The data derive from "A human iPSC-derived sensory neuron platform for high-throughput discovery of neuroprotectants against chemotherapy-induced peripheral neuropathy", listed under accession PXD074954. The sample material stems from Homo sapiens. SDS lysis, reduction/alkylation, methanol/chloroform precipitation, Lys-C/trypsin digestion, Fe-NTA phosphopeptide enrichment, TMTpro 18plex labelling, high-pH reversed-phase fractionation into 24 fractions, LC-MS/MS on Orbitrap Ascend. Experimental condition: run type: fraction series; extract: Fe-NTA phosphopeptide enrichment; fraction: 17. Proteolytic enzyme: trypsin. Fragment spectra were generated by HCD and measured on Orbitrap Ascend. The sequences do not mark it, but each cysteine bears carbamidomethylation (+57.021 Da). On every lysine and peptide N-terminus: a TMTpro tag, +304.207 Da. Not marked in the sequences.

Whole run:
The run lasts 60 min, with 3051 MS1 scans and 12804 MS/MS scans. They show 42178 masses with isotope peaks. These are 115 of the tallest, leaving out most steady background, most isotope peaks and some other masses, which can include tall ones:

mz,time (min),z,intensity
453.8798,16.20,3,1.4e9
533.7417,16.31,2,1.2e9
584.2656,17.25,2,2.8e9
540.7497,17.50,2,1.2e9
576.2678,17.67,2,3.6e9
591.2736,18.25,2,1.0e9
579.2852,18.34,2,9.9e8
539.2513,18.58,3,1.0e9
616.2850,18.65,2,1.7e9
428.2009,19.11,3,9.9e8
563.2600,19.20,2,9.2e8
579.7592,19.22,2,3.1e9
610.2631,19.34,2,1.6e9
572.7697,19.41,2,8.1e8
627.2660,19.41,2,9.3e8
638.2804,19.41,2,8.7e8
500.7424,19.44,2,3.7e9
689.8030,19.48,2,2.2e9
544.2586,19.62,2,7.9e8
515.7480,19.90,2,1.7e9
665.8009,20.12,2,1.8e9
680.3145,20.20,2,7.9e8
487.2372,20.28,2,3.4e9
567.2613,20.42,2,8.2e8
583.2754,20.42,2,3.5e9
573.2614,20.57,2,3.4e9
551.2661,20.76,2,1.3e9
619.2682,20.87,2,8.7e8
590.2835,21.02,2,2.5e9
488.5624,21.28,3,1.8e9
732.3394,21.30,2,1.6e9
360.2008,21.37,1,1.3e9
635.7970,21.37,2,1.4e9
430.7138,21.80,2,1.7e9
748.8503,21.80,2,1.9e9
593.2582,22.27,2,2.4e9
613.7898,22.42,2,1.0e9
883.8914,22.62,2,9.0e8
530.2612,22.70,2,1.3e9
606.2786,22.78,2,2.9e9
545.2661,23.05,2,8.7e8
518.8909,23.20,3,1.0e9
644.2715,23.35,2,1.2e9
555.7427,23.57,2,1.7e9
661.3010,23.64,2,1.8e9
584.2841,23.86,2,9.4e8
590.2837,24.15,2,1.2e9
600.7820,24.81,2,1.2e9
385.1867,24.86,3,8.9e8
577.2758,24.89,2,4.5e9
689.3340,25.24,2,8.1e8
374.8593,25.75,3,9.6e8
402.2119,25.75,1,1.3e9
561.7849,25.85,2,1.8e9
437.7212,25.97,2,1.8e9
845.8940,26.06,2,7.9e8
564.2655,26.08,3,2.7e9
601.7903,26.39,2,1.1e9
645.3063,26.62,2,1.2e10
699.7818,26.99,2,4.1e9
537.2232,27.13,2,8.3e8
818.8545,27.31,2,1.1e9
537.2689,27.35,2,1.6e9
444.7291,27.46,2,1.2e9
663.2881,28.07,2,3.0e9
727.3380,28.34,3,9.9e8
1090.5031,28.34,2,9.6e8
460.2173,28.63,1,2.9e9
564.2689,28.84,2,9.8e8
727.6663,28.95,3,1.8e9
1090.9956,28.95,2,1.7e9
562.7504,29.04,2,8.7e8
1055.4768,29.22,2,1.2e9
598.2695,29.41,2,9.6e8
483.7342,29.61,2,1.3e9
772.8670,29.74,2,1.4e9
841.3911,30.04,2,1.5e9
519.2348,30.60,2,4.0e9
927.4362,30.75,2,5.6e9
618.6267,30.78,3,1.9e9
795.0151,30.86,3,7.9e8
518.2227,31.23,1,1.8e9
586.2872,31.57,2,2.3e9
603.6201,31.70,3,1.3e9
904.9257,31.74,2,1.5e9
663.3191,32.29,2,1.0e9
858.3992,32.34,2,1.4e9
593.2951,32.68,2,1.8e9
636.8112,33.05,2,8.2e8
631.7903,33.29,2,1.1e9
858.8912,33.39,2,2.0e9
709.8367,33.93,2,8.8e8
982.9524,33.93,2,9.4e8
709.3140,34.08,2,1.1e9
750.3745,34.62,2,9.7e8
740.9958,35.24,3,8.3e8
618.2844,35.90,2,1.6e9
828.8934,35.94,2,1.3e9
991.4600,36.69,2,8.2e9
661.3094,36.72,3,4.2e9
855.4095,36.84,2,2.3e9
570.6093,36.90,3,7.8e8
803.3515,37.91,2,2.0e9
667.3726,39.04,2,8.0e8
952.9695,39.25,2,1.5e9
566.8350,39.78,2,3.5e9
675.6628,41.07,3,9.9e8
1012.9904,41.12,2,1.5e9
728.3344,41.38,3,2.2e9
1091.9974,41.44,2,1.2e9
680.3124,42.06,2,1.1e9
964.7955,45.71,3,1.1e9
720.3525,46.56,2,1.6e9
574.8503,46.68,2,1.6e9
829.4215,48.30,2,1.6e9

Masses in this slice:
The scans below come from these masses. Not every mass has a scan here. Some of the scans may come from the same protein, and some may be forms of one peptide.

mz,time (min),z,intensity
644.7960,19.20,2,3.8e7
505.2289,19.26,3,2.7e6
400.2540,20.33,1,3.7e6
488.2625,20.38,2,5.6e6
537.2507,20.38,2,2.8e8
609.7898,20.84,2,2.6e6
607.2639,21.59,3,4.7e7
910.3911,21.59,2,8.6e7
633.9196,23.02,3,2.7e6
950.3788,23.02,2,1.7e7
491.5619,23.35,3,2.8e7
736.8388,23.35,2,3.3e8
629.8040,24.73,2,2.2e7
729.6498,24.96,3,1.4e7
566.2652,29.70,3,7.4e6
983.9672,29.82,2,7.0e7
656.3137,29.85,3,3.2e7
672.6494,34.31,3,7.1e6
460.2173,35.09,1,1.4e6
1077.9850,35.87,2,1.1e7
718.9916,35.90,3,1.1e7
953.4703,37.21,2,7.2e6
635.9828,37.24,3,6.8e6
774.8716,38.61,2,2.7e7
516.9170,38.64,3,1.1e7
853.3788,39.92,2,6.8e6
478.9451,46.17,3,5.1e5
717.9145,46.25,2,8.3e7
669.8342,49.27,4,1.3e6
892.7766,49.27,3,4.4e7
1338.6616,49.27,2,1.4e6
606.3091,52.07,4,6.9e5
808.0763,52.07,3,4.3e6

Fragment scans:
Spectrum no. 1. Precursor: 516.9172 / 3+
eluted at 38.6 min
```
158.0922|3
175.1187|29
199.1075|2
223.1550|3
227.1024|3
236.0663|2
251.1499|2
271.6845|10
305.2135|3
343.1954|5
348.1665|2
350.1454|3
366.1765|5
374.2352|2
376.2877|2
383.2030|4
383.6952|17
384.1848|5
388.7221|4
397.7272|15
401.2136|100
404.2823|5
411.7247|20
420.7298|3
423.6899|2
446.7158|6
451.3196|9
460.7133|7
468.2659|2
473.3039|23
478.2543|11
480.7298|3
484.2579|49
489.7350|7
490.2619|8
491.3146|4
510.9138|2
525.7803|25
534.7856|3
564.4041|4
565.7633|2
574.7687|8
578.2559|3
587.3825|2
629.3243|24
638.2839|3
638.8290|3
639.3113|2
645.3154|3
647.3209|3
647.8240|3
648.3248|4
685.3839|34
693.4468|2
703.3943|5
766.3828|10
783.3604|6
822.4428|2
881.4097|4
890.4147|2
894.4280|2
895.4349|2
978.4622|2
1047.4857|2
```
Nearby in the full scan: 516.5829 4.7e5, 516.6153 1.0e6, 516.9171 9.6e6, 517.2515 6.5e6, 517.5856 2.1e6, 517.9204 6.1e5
Marked peaks: 175.1187 y1; 401.2136 y3; 629.3243 y5; 766.3828 y6; 383.6952 y6²⁺; 881.4097 y7; 978.4622 y8; 489.7350 y8²⁺; 404.2823 b1; 783.3604 b4; 460.7133 b5²⁺; 574.7687 b7²⁺; 158.0922 y1-NH3; 383.2030 y3-H2O; 384.1848 y3-NH3; 480.7298 y8-H2O²⁺; 1047.4857 y9-H3PO4; 473.3039 b2-H3PO4; 685.3839 b4-H3PO4; 822.4428 b5-H3PO4; 411.7247 b5-H3PO4²⁺; 468.2659 b6-H3PO4²⁺; 525.7803 b7-H3PO4²⁺; 565.7633 b7-H2O²⁺; 638.8290 b9-H3PO4²⁺; 376.2877 a1; 484.2579 p-H3PO4³⁺; 510.9138 p-H2O³⁺; 199.1075 int. PE-CO; 223.1550 int. HL-CO; 227.1024 int. PE; 251.1499 int. HL; 350.1454 int. PDH; 366.1765 int. DHL; 578.2559 int. PDHLD; 305.2135 cleaved tag
Potential peptides:
1. VS(+79.97)PDHLDPER (confidence 0.99)
Source protein: Zinc finger FYVE domain-containing protein 26 (ZFYVE26, Q68DK2)

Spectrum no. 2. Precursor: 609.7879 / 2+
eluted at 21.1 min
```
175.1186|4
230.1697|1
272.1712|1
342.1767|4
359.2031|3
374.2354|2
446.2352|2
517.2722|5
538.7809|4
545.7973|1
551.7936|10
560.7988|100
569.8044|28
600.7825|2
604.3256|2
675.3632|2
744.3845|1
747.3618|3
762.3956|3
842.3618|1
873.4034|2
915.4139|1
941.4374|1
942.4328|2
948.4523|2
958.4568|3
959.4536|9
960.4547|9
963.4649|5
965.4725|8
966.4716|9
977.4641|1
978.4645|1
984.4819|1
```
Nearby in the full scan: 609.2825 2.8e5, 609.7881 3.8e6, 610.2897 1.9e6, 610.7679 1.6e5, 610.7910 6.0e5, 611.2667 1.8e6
Marked peaks: 175.1186 y1; 359.2031 y3; 446.2352 y4; 517.2722 y5; 747.3618 y7; 342.1767 y3-NH3; 604.3256 b3-H3PO4; 675.3632 b4-H3PO4; 762.3956 b5-H3PO4; 842.3618 b5-H2O; 560.7988 p-H3PO4²⁺; 600.7825 p-H2O²⁺
Potential peptides:
1. S(+79.97)TEASPSR (confidence 0.98)
Source protein: Voltage-dependent calcium channel gamma-4 subunit (CACNG4, Q9UBN1)

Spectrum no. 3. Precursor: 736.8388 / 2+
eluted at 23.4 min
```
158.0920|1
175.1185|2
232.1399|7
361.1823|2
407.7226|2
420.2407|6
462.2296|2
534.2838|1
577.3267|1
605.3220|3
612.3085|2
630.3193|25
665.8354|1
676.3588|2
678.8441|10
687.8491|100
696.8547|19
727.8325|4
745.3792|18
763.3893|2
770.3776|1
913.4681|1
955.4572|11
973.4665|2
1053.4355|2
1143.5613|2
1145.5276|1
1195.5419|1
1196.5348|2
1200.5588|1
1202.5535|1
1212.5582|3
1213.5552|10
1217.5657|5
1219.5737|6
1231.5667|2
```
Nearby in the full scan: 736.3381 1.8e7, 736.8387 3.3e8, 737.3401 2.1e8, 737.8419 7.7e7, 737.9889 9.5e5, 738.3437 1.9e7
Marked peaks: 175.1185 y1; 232.1399 y2; 361.1823 y3; 462.2296 y4; 630.3193 y6; 1053.4355 y11; 420.2407 b1; 534.2838 b3; 605.3220 b4; 676.3588 b5; 158.0920 y1-NH3; 612.3085 y6-H2O; 770.3776 y8-H3PO4; 955.4572 y11-H3PO4; 745.3792 b6-H3PO4; 913.4681 b8-H3PO4; 1143.5613 b10-H3PO4; 577.3267 a4; 687.8491 p-H3PO4²⁺; 727.8325 p-H2O²⁺
Potential peptides:
1. DGGAAS(+79.97)PATEGR (confidence 0.99)
Source protein: CLIP-associating protein 1 (CLASP1, Q7Z460)

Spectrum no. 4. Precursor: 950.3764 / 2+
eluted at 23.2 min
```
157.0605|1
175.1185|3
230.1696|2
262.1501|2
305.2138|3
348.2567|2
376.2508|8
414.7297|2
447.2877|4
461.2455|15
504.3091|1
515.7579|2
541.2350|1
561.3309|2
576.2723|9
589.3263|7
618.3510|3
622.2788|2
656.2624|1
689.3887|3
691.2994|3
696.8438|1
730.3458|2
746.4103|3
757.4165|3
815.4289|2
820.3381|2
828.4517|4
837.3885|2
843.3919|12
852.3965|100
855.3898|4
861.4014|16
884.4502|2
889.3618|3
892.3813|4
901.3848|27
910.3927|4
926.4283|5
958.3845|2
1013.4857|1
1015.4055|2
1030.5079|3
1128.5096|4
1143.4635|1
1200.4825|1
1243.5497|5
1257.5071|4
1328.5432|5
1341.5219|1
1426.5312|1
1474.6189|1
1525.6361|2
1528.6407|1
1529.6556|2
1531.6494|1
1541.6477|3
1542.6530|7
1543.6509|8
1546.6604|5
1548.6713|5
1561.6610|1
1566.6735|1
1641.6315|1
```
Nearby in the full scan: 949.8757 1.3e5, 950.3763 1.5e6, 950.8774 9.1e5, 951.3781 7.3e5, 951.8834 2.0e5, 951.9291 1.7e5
Marked peaks: 175.1185 y1; 262.1501 y2; 461.2455 y4; 576.2723 y5; 691.2994 y6; 820.3381 y7; 376.2508 b1; 447.2877 b2; 504.3091 b3; 561.3309 b4; 618.3510 b5; 689.3887 b6; 746.4103 b7; 889.3618 y8-H3PO4; 1426.5312 y15-H3PO4; 815.4289 b8-H3PO4; 1341.5219 b12-H3PO4; 348.2567 a1; 901.3848 p-H3PO4²⁺; 305.2138 cleaved tag
Potential peptides:
1. AAGGGAGS(+79.97)S(+79.97)EDDAQSR (confidence 0.99)
Source protein: Golgi phosphoprotein 3 (GOLPH3, Q9H4A6)

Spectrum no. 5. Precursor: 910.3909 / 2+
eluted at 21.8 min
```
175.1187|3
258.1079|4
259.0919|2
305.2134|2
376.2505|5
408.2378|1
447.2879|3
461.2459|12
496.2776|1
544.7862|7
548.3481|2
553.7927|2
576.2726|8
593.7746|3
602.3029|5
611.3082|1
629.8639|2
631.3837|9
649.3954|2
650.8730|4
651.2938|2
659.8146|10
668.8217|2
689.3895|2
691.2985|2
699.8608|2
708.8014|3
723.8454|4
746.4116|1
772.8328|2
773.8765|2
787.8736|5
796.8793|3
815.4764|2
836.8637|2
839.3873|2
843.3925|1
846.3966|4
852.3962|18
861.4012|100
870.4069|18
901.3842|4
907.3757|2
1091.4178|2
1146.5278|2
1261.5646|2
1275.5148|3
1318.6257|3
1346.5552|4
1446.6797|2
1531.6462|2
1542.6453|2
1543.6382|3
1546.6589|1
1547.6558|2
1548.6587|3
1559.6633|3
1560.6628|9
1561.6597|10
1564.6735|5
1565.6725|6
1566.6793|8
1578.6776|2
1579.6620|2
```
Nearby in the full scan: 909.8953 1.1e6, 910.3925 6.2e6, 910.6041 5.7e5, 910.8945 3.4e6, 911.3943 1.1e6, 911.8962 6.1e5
Against scan 4, the neutral mass is about 79.97 Da lighter. The peaks in common include scan 4's b1, b2, b6, b7, y1, y4, y5 and y6.
Marked peaks: 175.1187 y1; 461.2459 y4; 576.2726 y5; 691.2985 y6; 907.3757 y8; 376.2505 b1; 447.2879 b2; 689.3895 b6; 746.4116 b7; 1275.5148 y14-H3PO4; 1346.5552 y15-H3PO4; 1146.5278 b11-H3PO4; 1261.5646 b12-H3PO4; 861.4012 p-H3PO4²⁺; 901.3842 p-H2O²⁺; 305.2134 cleaved tag
Potential peptides:
1. AAGGGAGS(+79.97)SEDDAQSR (confidence 0.95)
2. AAGGGAGSS(+79.97)EDDAQSR (confidence 0.05)
Source protein: Golgi phosphoprotein 3 (GOLPH3, Q9H4A6)

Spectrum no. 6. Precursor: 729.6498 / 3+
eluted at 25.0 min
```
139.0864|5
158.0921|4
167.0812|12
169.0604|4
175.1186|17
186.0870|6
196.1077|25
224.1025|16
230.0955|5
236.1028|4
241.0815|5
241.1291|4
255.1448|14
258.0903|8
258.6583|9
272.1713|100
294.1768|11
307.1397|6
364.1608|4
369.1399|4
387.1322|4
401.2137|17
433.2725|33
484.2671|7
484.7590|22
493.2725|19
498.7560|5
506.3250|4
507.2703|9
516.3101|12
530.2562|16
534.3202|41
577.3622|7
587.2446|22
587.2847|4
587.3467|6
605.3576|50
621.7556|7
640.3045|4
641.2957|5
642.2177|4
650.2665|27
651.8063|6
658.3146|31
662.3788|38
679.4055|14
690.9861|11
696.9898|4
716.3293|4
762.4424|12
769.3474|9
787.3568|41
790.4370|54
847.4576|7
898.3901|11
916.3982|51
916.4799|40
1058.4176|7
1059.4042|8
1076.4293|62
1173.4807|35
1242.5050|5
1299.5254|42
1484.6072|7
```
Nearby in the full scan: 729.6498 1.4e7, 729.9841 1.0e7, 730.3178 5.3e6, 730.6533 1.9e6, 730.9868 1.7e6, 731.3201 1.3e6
Marked peaks: 175.1186 y1; 272.1713 y2; 401.2137 y3; 530.2562 y4; 658.3146 y5; 787.3568 y6; 916.3982 y7; 1076.4293 y8; 1173.4807 y9; 587.2446 y9²⁺; 433.2725 b1; 534.3202 b2; 605.3576 b3; 662.3788 b4; 790.4370 b5; 847.4576 b6; 158.0921 y1-NH3; 255.1448 y2-NH3; 640.3045 y5-H2O; 769.3474 y6-H2O; 898.3901 y7-H2O; 1058.4176 y8-H2O; 1059.4042 y8-NH3; 1242.5050 y10-H3PO4; 621.7556 y10-H3PO4²⁺; 1299.5254 y11-H3PO4; 650.2665 y11-H3PO4²⁺; 1484.6072 y13-H3PO4; 516.3101 b2-H2O; 587.3467 b3-H2O; 916.4799 b7-H3PO4; 506.3250 a2; 577.3622 a3; 762.4424 a5; 696.9898 p-H3PO4³⁺; 186.0870 int. GQ; 230.0955 int. PC-CO; 258.0903 int. PC; 387.1322 int. PCE
Potential peptides:
1. QTAGQGS(+79.97)PCEEQEEPR (confidence 0.99)
Source protein: Histone-lysine N-methyltransferase 2D (KMT2D, O14686)

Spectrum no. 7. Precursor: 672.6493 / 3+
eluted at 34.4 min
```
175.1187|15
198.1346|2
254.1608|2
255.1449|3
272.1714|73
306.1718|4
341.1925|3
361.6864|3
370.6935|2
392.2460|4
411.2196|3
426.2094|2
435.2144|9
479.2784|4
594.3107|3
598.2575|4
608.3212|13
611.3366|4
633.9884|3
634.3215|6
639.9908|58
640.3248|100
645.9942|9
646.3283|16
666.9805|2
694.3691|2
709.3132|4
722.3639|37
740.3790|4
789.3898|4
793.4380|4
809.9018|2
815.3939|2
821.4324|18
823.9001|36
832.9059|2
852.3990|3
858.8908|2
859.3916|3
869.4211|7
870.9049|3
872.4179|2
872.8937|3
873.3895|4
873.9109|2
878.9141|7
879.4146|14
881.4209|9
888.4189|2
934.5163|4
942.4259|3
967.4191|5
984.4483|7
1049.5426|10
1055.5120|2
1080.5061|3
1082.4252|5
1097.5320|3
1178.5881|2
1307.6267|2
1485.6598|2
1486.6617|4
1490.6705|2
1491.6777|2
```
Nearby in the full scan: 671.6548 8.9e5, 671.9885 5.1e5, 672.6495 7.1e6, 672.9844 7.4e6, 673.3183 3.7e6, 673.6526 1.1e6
Marked peaks: 175.1187 y1; 272.1714 y2; 709.3132 y6; 1082.4252 y9; 598.2575 y10²⁺; 392.2460 b1; 479.2784 b2; 608.3212 b3; 722.3639 b4; 821.4324 b5; 934.5163 b6; 1049.5426 b7; 1178.5881 b8; 1307.6267 b9; 789.3898 b12²⁺; 872.8937 b13²⁺; 254.1608 y2-H2O; 255.1449 y2-NH3; 341.1925 y3-H3PO4; 611.3366 y6-H3PO4; 306.1718 y6-H3PO4²⁺; 740.3790 y7-H3PO4; 370.6935 y7-H3PO4²⁺; 869.4211 y8-H3PO4; 435.2144 y8-H3PO4²⁺; 984.4483 y9-H3PO4; 1097.5320 y10-H3PO4; 823.9001 b13-H3PO4²⁺; 694.3691 a4; 793.4380 a5; 639.9908 p-H3PO4³⁺; 666.9805 p-NH3³⁺; 640.3248 p-H3PO4³⁺ 13C; 873.3895 b13²⁺ 13C
Potential peptides:
1. SSENVLDEEGGRS(+79.97)PR (confidence 0.99)
Source protein: Microtubule-associated serine/threonine-protein kinase 3 (MAST3, O60307)

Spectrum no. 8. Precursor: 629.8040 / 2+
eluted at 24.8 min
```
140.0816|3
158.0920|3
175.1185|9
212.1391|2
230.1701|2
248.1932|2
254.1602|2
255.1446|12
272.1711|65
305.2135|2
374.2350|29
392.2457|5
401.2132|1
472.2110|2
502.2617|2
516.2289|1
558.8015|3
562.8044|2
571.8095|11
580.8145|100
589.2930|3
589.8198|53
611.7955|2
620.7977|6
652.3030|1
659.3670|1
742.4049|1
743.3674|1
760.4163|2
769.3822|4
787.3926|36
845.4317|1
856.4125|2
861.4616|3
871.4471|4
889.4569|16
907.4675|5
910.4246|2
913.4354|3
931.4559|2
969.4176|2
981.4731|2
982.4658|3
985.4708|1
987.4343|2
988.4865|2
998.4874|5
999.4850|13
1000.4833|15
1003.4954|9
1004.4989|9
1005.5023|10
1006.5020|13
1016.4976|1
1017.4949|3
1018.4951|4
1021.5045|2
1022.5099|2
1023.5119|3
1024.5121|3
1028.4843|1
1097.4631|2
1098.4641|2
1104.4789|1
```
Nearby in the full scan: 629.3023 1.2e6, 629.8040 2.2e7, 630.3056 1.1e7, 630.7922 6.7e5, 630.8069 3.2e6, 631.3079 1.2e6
Marked peaks: 175.1185 y1; 272.1711 y2; 401.2132 y3; 502.2617 y4; 589.2930 y5; 787.3926 y7; 472.2110 b1; 987.4343 b6; 158.0920 y1-NH3; 254.1602 y2-H2O; 255.1446 y2-NH3; 769.3822 y7-H2O; 652.3030 b3-H2O; 659.3670 b4-H3PO4; 760.4163 b5-H3PO4; 889.4569 b6-H3PO4; 969.4176 b6-H2O; 580.8145 p-H3PO4²⁺; 620.7977 p-H2O²⁺; 516.2289 int. PTSTE; 305.2135 cleaved tag
Potential peptides:
1. S(+79.97)PTSTEPR (confidence 0.99)
Source protein: Centriole, cilia and spindle-associated protein (CCSAP, Q6IQ19)

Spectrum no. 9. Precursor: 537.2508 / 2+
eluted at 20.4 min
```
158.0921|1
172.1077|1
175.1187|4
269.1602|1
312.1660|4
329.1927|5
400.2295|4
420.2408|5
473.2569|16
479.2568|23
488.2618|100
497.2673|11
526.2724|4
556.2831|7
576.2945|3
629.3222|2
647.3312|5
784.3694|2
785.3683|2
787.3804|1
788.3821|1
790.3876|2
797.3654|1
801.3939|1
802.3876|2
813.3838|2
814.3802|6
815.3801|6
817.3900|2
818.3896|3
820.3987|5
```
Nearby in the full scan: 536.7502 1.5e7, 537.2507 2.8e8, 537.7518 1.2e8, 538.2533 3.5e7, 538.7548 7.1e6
Marked peaks: 175.1187 y1; 329.1927 y3; 400.2295 y4; 420.2408 b1; 158.0921 y1-NH3; 312.1660 y3-NH3; 556.2831 y6-H3PO4; 576.2945 b3-H3PO4; 647.3312 b4-H3PO4; 801.3939 b6-H3PO4; 488.2618 p-H3PO4²⁺
Potential peptides:
1. DSS(+79.97)APGR (confidence 0.65)
2. DS(+79.97)SAPGR (confidence 0.35)
Source protein: GATOR1 complex protein DEPDC5 (DEPDC5, O75140)

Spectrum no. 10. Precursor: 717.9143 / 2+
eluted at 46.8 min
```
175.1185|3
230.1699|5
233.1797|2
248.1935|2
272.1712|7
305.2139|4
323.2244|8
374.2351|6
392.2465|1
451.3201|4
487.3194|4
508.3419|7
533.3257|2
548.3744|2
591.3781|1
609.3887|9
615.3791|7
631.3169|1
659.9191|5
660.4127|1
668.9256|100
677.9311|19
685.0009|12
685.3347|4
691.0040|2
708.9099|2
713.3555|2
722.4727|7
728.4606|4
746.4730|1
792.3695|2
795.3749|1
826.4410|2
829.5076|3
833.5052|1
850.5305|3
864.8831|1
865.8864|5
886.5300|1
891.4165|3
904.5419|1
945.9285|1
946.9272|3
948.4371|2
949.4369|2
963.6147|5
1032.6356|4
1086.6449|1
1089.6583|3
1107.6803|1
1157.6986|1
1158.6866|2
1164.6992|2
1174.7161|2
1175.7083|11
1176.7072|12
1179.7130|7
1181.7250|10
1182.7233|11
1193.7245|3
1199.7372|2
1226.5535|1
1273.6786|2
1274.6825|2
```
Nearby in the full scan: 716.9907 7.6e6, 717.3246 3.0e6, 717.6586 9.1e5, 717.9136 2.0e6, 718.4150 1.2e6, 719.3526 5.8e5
Marked peaks: 451.3201 y1; 508.3419 y2; 609.3887 y3; 722.4727 y4; 850.5305 y5; 963.6147 y6; 713.3555 b3; 826.4410 b4; 591.3781 y3-H2O; 833.5052 y5-NH3; 487.3194 b2-H3PO4; 615.3791 b3-H3PO4; 728.4606 b4-H3PO4; 829.5076 b5-H3PO4; 886.5300 b6-H3PO4; 668.9256 p-H3PO4²⁺; 708.9099 p-H2O²⁺; 305.2139 cleaved tag
Potential peptides:
1. S(+79.97)LQLTGK (confidence 0.99)
Source protein: SUN domain-containing ossification factor (SUCO, Q9UBS9)

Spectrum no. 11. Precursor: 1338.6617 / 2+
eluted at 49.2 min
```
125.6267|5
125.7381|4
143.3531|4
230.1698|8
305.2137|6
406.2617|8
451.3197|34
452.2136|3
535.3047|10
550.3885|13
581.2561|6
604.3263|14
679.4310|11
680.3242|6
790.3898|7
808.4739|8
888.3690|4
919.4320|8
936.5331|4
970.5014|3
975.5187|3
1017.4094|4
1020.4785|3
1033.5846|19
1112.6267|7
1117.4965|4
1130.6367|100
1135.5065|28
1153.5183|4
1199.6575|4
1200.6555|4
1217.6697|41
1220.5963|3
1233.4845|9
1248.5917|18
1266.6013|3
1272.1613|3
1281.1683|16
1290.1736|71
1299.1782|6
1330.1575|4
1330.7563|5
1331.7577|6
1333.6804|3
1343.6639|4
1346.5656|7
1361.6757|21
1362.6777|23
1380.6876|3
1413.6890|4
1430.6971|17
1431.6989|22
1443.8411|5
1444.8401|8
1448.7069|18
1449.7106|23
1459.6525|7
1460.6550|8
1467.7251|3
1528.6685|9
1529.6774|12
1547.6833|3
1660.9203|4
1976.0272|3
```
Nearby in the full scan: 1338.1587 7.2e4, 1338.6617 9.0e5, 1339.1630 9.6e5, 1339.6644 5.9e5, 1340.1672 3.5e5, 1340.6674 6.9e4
Marked peaks: 451.3197 y1; 550.3885 y2; 679.4310 y3; 808.4739 y4; 936.5331 y5; 1033.5846 y6; 1130.6367 y7; 1217.6697 y8; 1330.7563 y9; 1443.8411 y10; 406.2617 b1; 535.3047 b2; 888.3690 b5; 1017.4094 b6; 1233.4845 b8; 1346.5656 b9; 1459.6525 b10; 1112.6267 y7-H2O; 1199.6575 y8-H2O; 604.3263 b3-H3PO4; 790.3898 b5-H3PO4; 919.4320 b6-H3PO4; 1020.4785 b7-H3PO4; 1135.5065 b8-H3PO4; 1248.5917 b9-H3PO4; 1361.6757 b10-H3PO4; 1448.7069 b11-H3PO4; 1528.6685 b11-H2O; 1330.1575 p-NH3²⁺; 452.2136 int. PPQE; 581.2561 int. PPQEE; 680.3242 int. PPQEEV; 305.2137 cleaved tag; 1200.6555 y8-H2O 13C; 1331.7577 y9 13C; 1362.6777 b10-H3PO4 13C; 1444.8401 y10 13C; 1449.7106 b11-H3PO4 13C; 1460.6550 b10 13C; 1529.6774 b11-H2O 13C
Potential peptides:
1. TES(+79.97)GEETDLISPPQEEVK (confidence 0.99)
Source protein: Trans-Golgi network integral membrane protein 2 (TGOLN2, O43493)

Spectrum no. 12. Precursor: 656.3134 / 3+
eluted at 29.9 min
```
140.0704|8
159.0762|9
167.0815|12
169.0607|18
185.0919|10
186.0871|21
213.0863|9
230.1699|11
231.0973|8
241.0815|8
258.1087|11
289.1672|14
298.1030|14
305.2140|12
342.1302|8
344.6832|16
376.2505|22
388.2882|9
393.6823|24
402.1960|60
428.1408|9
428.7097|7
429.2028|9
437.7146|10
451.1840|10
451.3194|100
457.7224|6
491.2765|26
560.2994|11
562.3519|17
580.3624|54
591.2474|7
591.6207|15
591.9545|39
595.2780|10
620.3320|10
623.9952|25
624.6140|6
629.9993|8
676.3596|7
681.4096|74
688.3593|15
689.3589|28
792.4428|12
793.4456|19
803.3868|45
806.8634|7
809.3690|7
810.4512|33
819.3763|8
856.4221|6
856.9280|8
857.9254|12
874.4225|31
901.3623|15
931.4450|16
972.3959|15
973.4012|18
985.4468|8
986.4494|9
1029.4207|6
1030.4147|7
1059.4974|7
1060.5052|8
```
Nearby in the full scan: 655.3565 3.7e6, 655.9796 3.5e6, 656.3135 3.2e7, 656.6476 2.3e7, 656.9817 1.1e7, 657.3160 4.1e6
Marked peaks: 451.3194 y1; 580.3624 y2; 681.4096 y3; 810.4512 y4; 376.2505 b1; 491.2765 b2; 901.3623 b5; 972.3959 b6; 1029.4207 b7; 562.3519 y2-H2O; 792.4428 y4-H2O; 560.2994 b3-H3PO4; 688.3593 b4-H3PO4; 803.3868 b5-H3PO4; 874.4225 b6-H3PO4; 931.4450 b7-H3PO4; 1059.4974 b8-H3PO4; 186.0871 int. GQ; 213.0863 int. ET-H2O; 231.0973 int. ET; 258.1087 int. QE; 305.2140 cleaved tag; 973.4012 b6 13C; 1060.5052 b8-H3PO4 13C
Potential peptides:
1. ADS(+79.97)QDAGQETEK (confidence 0.99)
Source protein: A-kinase anchor protein 12 (AKAP12, Q02952)

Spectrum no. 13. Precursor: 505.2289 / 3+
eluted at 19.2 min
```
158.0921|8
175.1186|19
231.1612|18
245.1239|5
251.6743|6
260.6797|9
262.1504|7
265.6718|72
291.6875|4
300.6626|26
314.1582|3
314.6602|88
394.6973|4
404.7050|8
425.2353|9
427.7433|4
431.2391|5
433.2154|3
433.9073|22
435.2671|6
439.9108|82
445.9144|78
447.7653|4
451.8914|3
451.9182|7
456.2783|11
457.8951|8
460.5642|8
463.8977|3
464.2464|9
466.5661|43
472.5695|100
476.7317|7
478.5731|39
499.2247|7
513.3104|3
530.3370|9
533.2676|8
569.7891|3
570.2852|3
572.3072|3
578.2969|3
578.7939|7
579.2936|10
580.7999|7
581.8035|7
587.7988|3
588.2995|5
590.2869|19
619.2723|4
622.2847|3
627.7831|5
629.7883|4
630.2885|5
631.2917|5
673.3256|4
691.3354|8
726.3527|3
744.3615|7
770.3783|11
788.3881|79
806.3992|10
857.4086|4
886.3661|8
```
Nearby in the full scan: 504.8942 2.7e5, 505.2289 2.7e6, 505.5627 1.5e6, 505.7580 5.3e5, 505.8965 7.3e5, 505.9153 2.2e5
Marked peaks: 175.1186 y1; 262.1504 y2; 464.2464 y4; 886.3661 y8; 231.1612 b1²⁺; 314.6602 b2²⁺; 158.0921 y1-NH3; 245.1239 y2-NH3; 533.2676 y5-H3PO4; 590.2869 y6-H3PO4; 691.3354 y7-H3PO4; 788.3881 y8-H3PO4; 394.6973 y8-H3PO4²⁺; 530.3370 b2-H3PO4; 265.6718 b2-H3PO4²⁺; 404.7050 b4-H2O²⁺; 433.2154 b5-H2O²⁺; 476.7317 b6-H3PO4²⁺; 472.5695 p-H3PO4³⁺; 499.2247 p-H2O³⁺
Potential peptides:
1. RS(+79.97)PTGS(+79.97)TTSR (confidence 0.70)
2. RS(+79.97)PT(+79.97)GSTTSR (confidence 0.25)
Source protein: CLIP-associating protein 1 (CLASP1, Q7Z460)

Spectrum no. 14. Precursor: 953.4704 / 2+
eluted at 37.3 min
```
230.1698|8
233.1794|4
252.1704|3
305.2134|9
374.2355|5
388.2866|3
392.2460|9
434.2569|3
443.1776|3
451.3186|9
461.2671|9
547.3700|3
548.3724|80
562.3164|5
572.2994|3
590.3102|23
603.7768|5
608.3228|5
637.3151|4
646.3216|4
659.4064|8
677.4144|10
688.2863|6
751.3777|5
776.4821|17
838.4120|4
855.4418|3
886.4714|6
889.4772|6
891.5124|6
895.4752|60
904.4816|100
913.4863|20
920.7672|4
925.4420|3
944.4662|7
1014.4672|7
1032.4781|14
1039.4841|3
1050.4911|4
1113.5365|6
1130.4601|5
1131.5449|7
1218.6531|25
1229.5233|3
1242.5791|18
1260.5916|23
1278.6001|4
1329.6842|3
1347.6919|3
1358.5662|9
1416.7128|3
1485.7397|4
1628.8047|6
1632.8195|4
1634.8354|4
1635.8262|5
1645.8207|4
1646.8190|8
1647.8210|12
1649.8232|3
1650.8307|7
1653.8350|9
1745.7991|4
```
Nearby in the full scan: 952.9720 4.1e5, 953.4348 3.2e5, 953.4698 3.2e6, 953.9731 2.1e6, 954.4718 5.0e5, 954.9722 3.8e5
Marked peaks: 451.3186 y1; 548.3724 y2; 677.4144 y3; 776.4821 y4; 891.5124 y5; 1218.6531 y8; 1347.6919 y9; 392.2460 b1; 688.2863 b3; 1130.4601 b7; 1229.5233 b8; 1358.5662 b9; 659.4064 y3-H2O; 1329.6842 y9-H2O; 1416.7128 y10-H3PO4; 461.2671 b2-H3PO4; 590.3102 b3-H3PO4; 1032.4781 b7-H3PO4; 1131.5449 b8-H3PO4; 1260.5916 b9-H3PO4; 904.4816 p-H3PO4²⁺; 944.4662 p-H2O²⁺; 443.1776 int. PTED; 305.2134 cleaved tag
Potential peptides:
1. SS(+79.97)EPTEDVEPK (confidence 0.95)
Source protein: Trans-Golgi network integral membrane protein 2 (TGOLN2, O43493)

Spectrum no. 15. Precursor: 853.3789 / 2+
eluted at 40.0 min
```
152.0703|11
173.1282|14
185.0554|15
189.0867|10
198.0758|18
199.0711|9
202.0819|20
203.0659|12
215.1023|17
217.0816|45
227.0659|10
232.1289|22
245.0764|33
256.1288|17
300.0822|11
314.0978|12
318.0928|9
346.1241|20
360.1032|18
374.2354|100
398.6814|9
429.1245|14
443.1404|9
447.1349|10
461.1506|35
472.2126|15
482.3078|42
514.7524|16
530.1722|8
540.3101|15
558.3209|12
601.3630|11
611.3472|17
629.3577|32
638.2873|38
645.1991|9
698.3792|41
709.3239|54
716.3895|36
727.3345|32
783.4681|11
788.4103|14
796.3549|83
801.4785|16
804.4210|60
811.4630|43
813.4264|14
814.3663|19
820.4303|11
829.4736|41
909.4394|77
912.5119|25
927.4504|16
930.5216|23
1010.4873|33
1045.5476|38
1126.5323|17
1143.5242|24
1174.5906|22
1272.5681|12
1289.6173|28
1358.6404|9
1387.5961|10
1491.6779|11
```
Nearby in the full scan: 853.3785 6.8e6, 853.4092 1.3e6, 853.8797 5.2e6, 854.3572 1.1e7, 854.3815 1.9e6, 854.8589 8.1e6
Marked peaks: 232.1289 y2; 472.2126 b1; 727.3345 b4; 814.3663 b5; 927.4504 b6; 1143.5242 b8; 1272.5681 b9; 1387.5961 b10; 215.1023 y2-NH3; 558.3209 b3-H3PO4; 638.2873 b3-H2O; 629.3577 b4-H3PO4; 709.3239 b4-H2O; 716.3895 b5-H3PO4; 796.3549 b5-H2O; 829.4736 b6-H3PO4; 909.4394 b6-H2O; 930.5216 b7-H3PO4; 1010.4873 b7-H2O; 1045.5476 b8-H3PO4; 1174.5906 b9-H3PO4; 1289.6173 b10-H3PO4; 185.0554 int. DS-H2O; 189.0867 int. TD-CO; 199.0711 int. TD-H2O; 202.0819 int. SN; 203.0659 int. DS; 217.0816 int. TD; 227.0659 int. DE-H2O; 245.0764 int. DE; 256.1288 int. PSA; 346.1241 int. TDE; 360.1032 int. DED; 447.1349 int. DEDS; 461.1506 int. TDED
Potential peptides:
1. S(+79.97)PSASITDEDSNV (confidence 0.99)
Source protein: Liprin-beta-1 (PPFIBP1, Q86W92)

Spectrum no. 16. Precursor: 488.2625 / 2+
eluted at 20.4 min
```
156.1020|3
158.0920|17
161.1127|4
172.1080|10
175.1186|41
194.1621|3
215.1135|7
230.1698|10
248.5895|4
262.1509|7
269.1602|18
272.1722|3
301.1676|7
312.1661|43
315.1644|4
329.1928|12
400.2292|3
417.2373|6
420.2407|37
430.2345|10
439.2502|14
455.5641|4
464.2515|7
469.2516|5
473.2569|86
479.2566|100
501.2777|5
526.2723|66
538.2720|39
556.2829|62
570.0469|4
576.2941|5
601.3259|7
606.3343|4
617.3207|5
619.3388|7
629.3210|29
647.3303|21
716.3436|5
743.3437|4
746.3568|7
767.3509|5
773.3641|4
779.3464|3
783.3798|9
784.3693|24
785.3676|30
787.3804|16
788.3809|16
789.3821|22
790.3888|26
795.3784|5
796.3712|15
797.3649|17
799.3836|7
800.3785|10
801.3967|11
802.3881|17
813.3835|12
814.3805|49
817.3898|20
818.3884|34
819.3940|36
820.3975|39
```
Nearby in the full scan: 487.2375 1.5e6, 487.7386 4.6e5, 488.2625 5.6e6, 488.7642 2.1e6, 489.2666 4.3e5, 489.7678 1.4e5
Marked peaks: 175.1186 y1; 329.1928 y3; 400.2292 y4; 469.2516 y5; 556.2829 y6; 420.2407 b1; 576.2941 b3; 647.3303 b4; 158.0920 y1-NH3; 215.1135 y2-NH3; 312.1661 y3-NH3; 538.2720 y6-H2O; 629.3210 b4-H2O; 619.3388 a4; 479.2566 p-H2O²⁺
Potential peptides:
1. DSS(-18.01)APGR (confidence 0.75)
2. DS(-18.01)SAPGR (confidence 0.15)
Source protein: GATOR1 complex protein DEPDC5 (DEPDC5, O75140)

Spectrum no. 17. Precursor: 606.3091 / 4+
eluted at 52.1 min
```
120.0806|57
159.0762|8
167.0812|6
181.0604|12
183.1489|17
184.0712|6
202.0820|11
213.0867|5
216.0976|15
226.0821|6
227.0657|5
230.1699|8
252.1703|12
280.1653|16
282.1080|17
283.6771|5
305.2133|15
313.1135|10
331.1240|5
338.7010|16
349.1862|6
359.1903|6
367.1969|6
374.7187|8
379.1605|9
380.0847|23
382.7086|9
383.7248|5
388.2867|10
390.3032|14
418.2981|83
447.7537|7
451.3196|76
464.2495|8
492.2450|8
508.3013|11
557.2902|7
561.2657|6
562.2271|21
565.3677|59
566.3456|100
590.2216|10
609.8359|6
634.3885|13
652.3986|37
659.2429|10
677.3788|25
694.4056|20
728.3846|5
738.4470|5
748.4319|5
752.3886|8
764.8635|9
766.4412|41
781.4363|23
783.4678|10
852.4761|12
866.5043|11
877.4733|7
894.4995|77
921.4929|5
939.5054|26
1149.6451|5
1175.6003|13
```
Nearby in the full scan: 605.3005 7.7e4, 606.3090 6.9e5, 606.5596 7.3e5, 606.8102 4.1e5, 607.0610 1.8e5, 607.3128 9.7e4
Marked peaks: 451.3196 y1; 566.3456 y2; 283.6771 y2²⁺; 694.4056 y3; 781.4363 y4; 852.4761 y5; 939.5054 y6; 1149.6451 y8; 764.8635 y11²⁺; 418.2981 b1; 565.3677 b2; 652.3986 b3; 766.4412 b4; 894.4995 b5; 677.3788 y3-NH3; 338.7010 y3-H2O²⁺; 382.7086 y4-NH3²⁺; 921.4929 y6-H2O; 609.8359 y9-H3PO4²⁺; 634.3885 b3-H2O; 748.4319 b4-H2O; 877.4733 b5-NH3; 1175.6003 b8-H3PO4; 390.3032 a1; 738.4470 a4; 866.5043 a5; 159.0762 int. SA; 184.0712 int. SN-H2O; 202.0820 int. SN; 213.0867 int. PD; 216.0976 int. SQ; 313.1135 int. SQD-H2O; 331.1240 int. SQD; 359.1903 int. ISAS; 380.0847 int. PDS(+79.97); 590.2216 int. PDS(+79.97)PI; 120.0806 imm F; 305.2133 cleaved tag
Potential peptides:
1. IFSNQPDS(+79.97)PISASQDK (confidence 0.99)
Source protein: Nephrocystin-4 (NPHP4, O75161)

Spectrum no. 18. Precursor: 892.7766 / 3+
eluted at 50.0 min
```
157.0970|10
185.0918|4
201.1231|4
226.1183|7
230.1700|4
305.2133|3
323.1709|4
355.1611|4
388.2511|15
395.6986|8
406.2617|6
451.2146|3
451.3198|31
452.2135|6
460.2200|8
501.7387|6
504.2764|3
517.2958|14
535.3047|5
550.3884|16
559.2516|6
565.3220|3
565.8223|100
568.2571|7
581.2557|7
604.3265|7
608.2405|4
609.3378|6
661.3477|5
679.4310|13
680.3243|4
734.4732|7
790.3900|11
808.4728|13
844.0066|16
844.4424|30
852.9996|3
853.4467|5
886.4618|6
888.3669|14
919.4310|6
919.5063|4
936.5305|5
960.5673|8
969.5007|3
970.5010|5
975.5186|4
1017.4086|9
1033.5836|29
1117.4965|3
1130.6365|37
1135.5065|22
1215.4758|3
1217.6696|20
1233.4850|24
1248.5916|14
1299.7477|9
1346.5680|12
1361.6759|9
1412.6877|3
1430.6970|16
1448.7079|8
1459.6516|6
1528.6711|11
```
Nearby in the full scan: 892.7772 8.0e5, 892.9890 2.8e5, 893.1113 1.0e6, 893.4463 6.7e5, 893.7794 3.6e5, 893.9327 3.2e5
Same neutral mass as scan 11, in a different charge state. Recurring here: that scan's y1, y2, y3, y4, y5, y6, y7 and y8.
Marked peaks: 451.3198 y1; 550.3884 y2; 679.4310 y3; 808.4728 y4; 936.5305 y5; 1033.5836 y6; 517.2958 y6²⁺; 1130.6365 y7; 565.8223 y7²⁺; 1217.6696 y8; 609.3378 y8²⁺; 406.2617 b1; 535.3047 b2; 888.3669 b5; 1017.4086 b6; 1233.4850 b8; 1346.5680 b9; 1459.6516 b10; 919.5063 y5-NH3; 886.4618 y13-NH3²⁺; 604.3265 b3-H3PO4; 661.3477 b4-H3PO4; 790.3900 b5-H3PO4; 919.4310 b6-H3PO4; 1135.5065 b8-H3PO4; 1215.4758 b8-H2O; 1248.5916 b9-H3PO4; 1361.6759 b10-H3PO4; 1448.7079 b11-H3PO4; 1528.6711 b11-H2O; 157.0970 int. SP-CO; 185.0918 int. SP; 201.1231 int. IS; 226.1183 int. PQ; 323.1709 int. PPQ; 355.1611 int. PQE; 452.2135 int. PPQE; 581.2557 int. PPQEE; 680.3243 int. PPQEEV; 305.2133 cleaved tag
Potential peptides:
1. TES(+79.97)GEETDLISPPQEEVK (confidence 0.98)
Source protein: Trans-Golgi network integral membrane protein 2 (TGOLN2, O43493)

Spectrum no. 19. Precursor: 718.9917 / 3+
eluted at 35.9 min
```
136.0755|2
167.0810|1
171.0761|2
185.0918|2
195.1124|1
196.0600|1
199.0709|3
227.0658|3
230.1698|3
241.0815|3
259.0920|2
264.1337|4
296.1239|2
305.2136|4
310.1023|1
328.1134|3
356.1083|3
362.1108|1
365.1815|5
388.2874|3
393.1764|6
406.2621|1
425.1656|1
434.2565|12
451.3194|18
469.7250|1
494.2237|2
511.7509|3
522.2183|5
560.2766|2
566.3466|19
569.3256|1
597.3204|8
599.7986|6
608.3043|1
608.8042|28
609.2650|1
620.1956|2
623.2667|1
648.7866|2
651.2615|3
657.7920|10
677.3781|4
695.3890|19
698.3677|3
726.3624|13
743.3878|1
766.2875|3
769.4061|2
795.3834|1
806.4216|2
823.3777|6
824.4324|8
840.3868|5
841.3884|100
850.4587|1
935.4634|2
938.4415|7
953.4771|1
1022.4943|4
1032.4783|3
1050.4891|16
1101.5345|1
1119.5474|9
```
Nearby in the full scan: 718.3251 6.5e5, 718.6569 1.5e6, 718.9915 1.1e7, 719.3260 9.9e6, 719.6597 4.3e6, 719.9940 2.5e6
Marked peaks: 451.3194 y1; 566.3466 y2; 695.3890 y3; 824.4324 y4; 953.4771 y5; 609.2650 y7²⁺; 657.7920 y8²⁺; 434.2565 b1; 597.3204 b2; 726.3624 b3; 841.3884 b4; 938.4415 b5; 677.3781 y3-H2O; 806.4216 y4-H2O; 935.4634 y5-H2O; 1022.4943 y6-H3PO4; 511.7509 y6-H3PO4²⁺; 1119.5474 y7-H3PO4; 560.2766 y7-H3PO4²⁺; 608.8042 y8-H3PO4²⁺; 648.7866 y8-H2O²⁺; 823.3777 b4-H2O; 406.2621 a1; 569.3256 a2; 698.3677 a3; 195.1124 int. PP; 241.0815 int. EE-H2O; 259.0920 int. EE; 362.1108 int. PPS(+79.97); 620.1956 int. PPS(+79.97)EE; 136.0755 imm Y; 305.2136 cleaved tag
Potential peptides:
1. EYEDPPS(+79.97)EEEDK (confidence 0.99)
Source protein: FERM domain-containing protein 3 (FRMD3, A2A2Y4)

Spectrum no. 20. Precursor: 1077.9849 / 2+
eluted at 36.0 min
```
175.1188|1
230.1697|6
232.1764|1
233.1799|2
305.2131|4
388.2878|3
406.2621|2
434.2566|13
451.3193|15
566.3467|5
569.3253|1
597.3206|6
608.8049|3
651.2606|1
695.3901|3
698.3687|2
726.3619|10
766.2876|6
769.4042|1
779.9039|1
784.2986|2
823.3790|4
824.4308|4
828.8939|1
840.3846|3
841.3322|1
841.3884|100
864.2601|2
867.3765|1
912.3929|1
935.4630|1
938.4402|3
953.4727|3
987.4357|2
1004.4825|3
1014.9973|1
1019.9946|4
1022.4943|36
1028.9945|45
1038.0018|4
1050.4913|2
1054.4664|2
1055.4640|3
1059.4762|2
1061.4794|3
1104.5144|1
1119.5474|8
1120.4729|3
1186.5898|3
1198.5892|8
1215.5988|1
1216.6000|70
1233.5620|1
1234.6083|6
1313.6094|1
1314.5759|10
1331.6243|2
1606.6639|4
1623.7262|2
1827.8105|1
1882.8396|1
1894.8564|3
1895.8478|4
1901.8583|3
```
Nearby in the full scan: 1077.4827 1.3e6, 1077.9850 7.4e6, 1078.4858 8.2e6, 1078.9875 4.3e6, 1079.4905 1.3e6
The same neutral mass as scan 19, in a different charge state and at about the same time. Recurring here: scan 19's b3, b4, b5, y1, y2, y3, y4 and y5.
Marked peaks: 451.3193 y1; 566.3467 y2; 695.3901 y3; 824.4308 y4; 953.4727 y5; 1120.4729 y6; 1314.5759 y8; 434.2566 b1; 597.3206 b2; 726.3619 b3; 841.3884 b4; 938.4402 b5; 935.4630 y5-H2O; 1022.4943 y6-H3PO4; 1119.5474 y7-H3PO4; 1216.6000 y8-H3PO4; 608.8049 y8-H3PO4²⁺; 1331.6243 y9-H3PO4; 1623.7262 y11-H3PO4; 823.3790 b4-H2O; 1104.5144 b7-H3PO4; 1233.5620 b8-H3PO4; 1606.6639 b11-H3PO4; 406.2621 a1; 569.3253 a2; 698.3687 a3; 1028.9945 p-H3PO4²⁺; 305.2131 cleaved tag
Potential peptides:
1. EYEDPPS(+79.97)EEEDK (confidence 0.99)
Source protein: FERM domain-containing protein 3 (FRMD3, A2A2Y4)

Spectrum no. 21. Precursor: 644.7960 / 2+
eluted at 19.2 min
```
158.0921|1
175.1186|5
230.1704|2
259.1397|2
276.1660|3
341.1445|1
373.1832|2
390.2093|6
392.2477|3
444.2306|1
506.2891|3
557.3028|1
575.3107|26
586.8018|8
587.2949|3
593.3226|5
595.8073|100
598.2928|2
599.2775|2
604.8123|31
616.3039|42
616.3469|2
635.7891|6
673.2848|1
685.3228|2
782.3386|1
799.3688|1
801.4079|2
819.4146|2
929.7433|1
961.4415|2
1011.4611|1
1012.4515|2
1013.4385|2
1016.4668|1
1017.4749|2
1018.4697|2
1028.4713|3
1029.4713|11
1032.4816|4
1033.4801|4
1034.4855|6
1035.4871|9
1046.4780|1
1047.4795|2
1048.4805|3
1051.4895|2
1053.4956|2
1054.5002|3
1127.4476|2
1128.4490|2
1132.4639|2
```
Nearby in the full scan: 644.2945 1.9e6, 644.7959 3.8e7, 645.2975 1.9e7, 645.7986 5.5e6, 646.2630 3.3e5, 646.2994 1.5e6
Marked peaks: 175.1186 y1; 276.1660 y2; 390.2093 y3; 616.3039 y5; 392.2477 b1; 506.2891 b2; 673.2848 b3; 158.0921 y1-NH3; 259.1397 y2-NH3; 373.1832 y3-NH3; 598.2928 y5-H2O; 599.2775 y5-NH3; 685.3228 y6-H3PO4; 799.3688 y7-H3PO4; 575.3107 b3-H3PO4; 801.4079 b5-H3PO4; 595.8073 p-H3PO4²⁺; 635.7891 p-H2O²⁺; 341.1445 int. PEN
Potential peptides:
1. SNS(+79.97)PENTR (confidence 0.99)
Source protein: Phospholipid phosphatase-related protein type 4 (PLPPR4, Q7Z2D5)

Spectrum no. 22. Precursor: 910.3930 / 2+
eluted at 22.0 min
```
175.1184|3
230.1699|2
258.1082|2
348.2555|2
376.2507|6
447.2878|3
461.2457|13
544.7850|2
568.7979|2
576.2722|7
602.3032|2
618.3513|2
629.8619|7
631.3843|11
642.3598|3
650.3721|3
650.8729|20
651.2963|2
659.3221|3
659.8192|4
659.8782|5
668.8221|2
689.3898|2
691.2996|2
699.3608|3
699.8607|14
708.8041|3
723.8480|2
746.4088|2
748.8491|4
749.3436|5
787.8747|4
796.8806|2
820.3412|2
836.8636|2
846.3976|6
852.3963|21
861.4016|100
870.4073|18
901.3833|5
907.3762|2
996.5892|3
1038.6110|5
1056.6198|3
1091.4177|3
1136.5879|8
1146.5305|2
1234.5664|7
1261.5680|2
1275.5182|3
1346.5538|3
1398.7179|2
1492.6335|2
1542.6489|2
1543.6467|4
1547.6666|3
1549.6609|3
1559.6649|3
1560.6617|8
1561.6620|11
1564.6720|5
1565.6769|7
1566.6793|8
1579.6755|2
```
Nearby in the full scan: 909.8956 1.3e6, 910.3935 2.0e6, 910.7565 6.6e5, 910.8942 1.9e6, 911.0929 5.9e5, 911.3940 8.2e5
Same precursor as scan 5 and at about the same time. The peaks in common include that scan's b2, b6, b7, y1, y4, y5, y6 and y8.
Marked peaks: 175.1184 y1; 461.2457 y4; 576.2722 y5; 691.2996 y6; 820.3412 y7; 907.3762 y8; 376.2507 b1; 447.2878 b2; 618.3513 b5; 689.3898 b6; 746.4088 b7; 1275.5182 y14-H3PO4; 1346.5538 y15-H3PO4; 1146.5305 b11-H3PO4; 1261.5680 b12-H3PO4; 348.2555 a1; 861.4016 p-H3PO4²⁺; 901.3833 p-H2O²⁺
Potential peptides:
1. AAGGGAGS(+79.97)SEDDAQSR (confidence 0.90)
2. AAGGGAGSS(+79.97)EDDAQSR (confidence 0.05)
Source protein: Golgi phosphoprotein 3 (GOLPH3, Q9H4A6)

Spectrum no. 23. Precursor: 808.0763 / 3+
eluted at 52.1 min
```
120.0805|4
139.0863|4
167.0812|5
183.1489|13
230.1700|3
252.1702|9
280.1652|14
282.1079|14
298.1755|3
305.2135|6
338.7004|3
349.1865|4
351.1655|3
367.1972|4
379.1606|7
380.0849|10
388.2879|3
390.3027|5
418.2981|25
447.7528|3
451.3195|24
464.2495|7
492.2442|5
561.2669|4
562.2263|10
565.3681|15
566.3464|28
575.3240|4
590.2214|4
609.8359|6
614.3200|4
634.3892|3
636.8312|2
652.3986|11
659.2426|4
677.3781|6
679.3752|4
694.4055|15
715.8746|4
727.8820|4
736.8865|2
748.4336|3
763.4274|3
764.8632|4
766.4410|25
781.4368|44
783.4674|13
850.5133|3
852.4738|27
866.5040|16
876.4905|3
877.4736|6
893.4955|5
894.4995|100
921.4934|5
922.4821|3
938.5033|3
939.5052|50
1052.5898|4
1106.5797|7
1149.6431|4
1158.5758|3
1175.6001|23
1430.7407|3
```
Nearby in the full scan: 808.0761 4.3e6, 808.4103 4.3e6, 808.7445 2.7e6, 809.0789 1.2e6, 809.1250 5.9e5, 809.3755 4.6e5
Same neutral mass as scan 17, in a different charge state and at about the same time. The peaks in common include scan 17's y1, y2, y3, y4, y5, y6, y8 and y11²⁺.
Marked peaks: 451.3195 y1; 566.3464 y2; 694.4055 y3; 781.4368 y4; 852.4738 y5; 939.5052 y6; 1052.5898 y7; 1149.6431 y8; 575.3240 y8²⁺; 764.8632 y11²⁺; 418.2981 b1; 565.3681 b2; 652.3986 b3; 766.4410 b4; 894.4995 b5; 1106.5797 b7; 677.3781 y3-NH3; 338.7004 y3-H2O²⁺; 763.4274 y4-H2O; 921.4934 y6-H2O; 922.4821 y6-NH3; 609.8359 y9-H3PO4²⁺; 1430.7407 y11-H3PO4; 715.8746 y11-H3PO4²⁺; 634.3892 b3-H2O; 748.4336 b4-H2O; 876.4905 b5-H2O; 877.4736 b5-NH3; 1175.6001 b8-H3PO4; 390.3027 a1; 866.5040 a5; 280.1652 int. PIS-H2O; 298.1755 int. PIS; 380.0849 int. PDS(+79.97); 590.2214 int. PDS(+79.97)PI; 120.0805 imm F; 305.2135 cleaved tag
Potential peptides:
1. IFSNQPDS(+79.97)PISASQDK (confidence 0.99)
Source protein: Nephrocystin-4 (NPHP4, O75161)

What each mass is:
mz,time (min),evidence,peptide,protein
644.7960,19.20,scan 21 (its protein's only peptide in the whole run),SNS(+79.97)PENTR,PLPPR4 (rests on one peptide)
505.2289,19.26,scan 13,RS(+79.97)PTGS(+79.97)TTSR (site uncertain),CLASP1
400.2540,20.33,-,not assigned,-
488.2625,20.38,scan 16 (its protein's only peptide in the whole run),DSS(-18.01)APGR (site uncertain),DEPDC5 (rests on one peptide)
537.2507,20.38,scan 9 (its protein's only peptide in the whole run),DSS(+79.97)APGR (site uncertain),DEPDC5 (rests on one peptide)
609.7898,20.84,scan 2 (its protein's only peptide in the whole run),S(+79.97)TEASPSR,CACNG4 (rests on one peptide)
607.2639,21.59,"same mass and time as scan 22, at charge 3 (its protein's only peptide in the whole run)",AAGGGAGS(+79.97)SEDDAQSR (site uncertain),GOLPH3 (rests on one peptide)
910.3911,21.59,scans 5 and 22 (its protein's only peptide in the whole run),AAGGGAGS(+79.97)SEDDAQSR (site uncertain),GOLPH3 (rests on one peptide)
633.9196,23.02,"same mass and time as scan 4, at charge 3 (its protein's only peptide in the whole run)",AAGGGAGS(+79.97)S(+79.97)EDDAQSR,GOLPH3 (rests on one peptide)
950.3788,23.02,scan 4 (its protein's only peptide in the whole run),AAGGGAGS(+79.97)S(+79.97)EDDAQSR,GOLPH3 (rests on one peptide)
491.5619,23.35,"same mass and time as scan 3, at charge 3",DGGAAS(+79.97)PATEGR,CLASP1
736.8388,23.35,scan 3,DGGAAS(+79.97)PATEGR,CLASP1
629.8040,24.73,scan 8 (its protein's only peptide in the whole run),S(+79.97)PTSTEPR,CCSAP (rests on one peptide)
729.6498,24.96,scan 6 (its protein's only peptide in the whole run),QTAGQGS(+79.97)PCEEQEEPR,KMT2D (rests on one peptide)
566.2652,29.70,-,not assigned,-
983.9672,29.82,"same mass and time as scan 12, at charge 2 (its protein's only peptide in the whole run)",ADS(+79.97)QDAGQETEK,AKAP12 (rests on one peptide)
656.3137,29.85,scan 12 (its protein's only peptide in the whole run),ADS(+79.97)QDAGQETEK,AKAP12 (rests on one peptide)
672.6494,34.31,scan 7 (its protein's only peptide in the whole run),SSENVLDEEGGRS(+79.97)PR,MAST3 (rests on one peptide)
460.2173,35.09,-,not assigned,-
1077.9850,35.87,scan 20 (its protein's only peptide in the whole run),EYEDPPS(+79.97)EEEDK,FRMD3 (rests on one peptide)
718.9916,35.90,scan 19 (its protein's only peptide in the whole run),EYEDPPS(+79.97)EEEDK,FRMD3 (rests on one peptide)
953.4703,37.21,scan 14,SS(+79.97)EPTEDVEPK,TGOLN2
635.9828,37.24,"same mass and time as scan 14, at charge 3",SS(+79.97)EPTEDVEPK,TGOLN2
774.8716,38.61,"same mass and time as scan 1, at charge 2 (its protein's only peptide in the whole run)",VS(+79.97)PDHLDPER,ZFYVE26 (rests on one peptide)
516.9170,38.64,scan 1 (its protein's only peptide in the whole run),VS(+79.97)PDHLDPER,ZFYVE26 (rests on one peptide)
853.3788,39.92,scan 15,S(+79.97)PSASITDEDSNV,PPFIBP1
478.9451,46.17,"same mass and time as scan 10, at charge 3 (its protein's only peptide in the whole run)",S(+79.97)LQLTGK,SUCO (rests on one peptide)
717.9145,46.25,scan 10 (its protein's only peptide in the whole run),S(+79.97)LQLTGK,SUCO (rests on one peptide)
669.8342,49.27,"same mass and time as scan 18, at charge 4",TES(+79.97)GEETDLISPPQEEVK,TGOLN2
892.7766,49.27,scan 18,TES(+79.97)GEETDLISPPQEEVK,TGOLN2
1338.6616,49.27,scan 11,TES(+79.97)GEETDLISPPQEEVK,TGOLN2
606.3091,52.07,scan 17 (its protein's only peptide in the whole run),IFSNQPDS(+79.97)PISASQDK,NPHP4 (rests on one peptide)
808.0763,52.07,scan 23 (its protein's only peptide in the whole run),IFSNQPDS(+79.97)PISASQDK,NPHP4 (rests on one peptide)

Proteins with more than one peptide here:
- Scans 3 and 13: 2 peptides of CLIP-associating protein 1 (CLASP1, Q7Z460). These scans cover residues 571-580 and 1218-1229 of its 1538 residues.
- Scans 11, 14 and 18: 2 peptides of Trans-Golgi network integral membrane protein 2 (TGOLN2, O43493). These scans cover residues 296-324 of its 437 residues.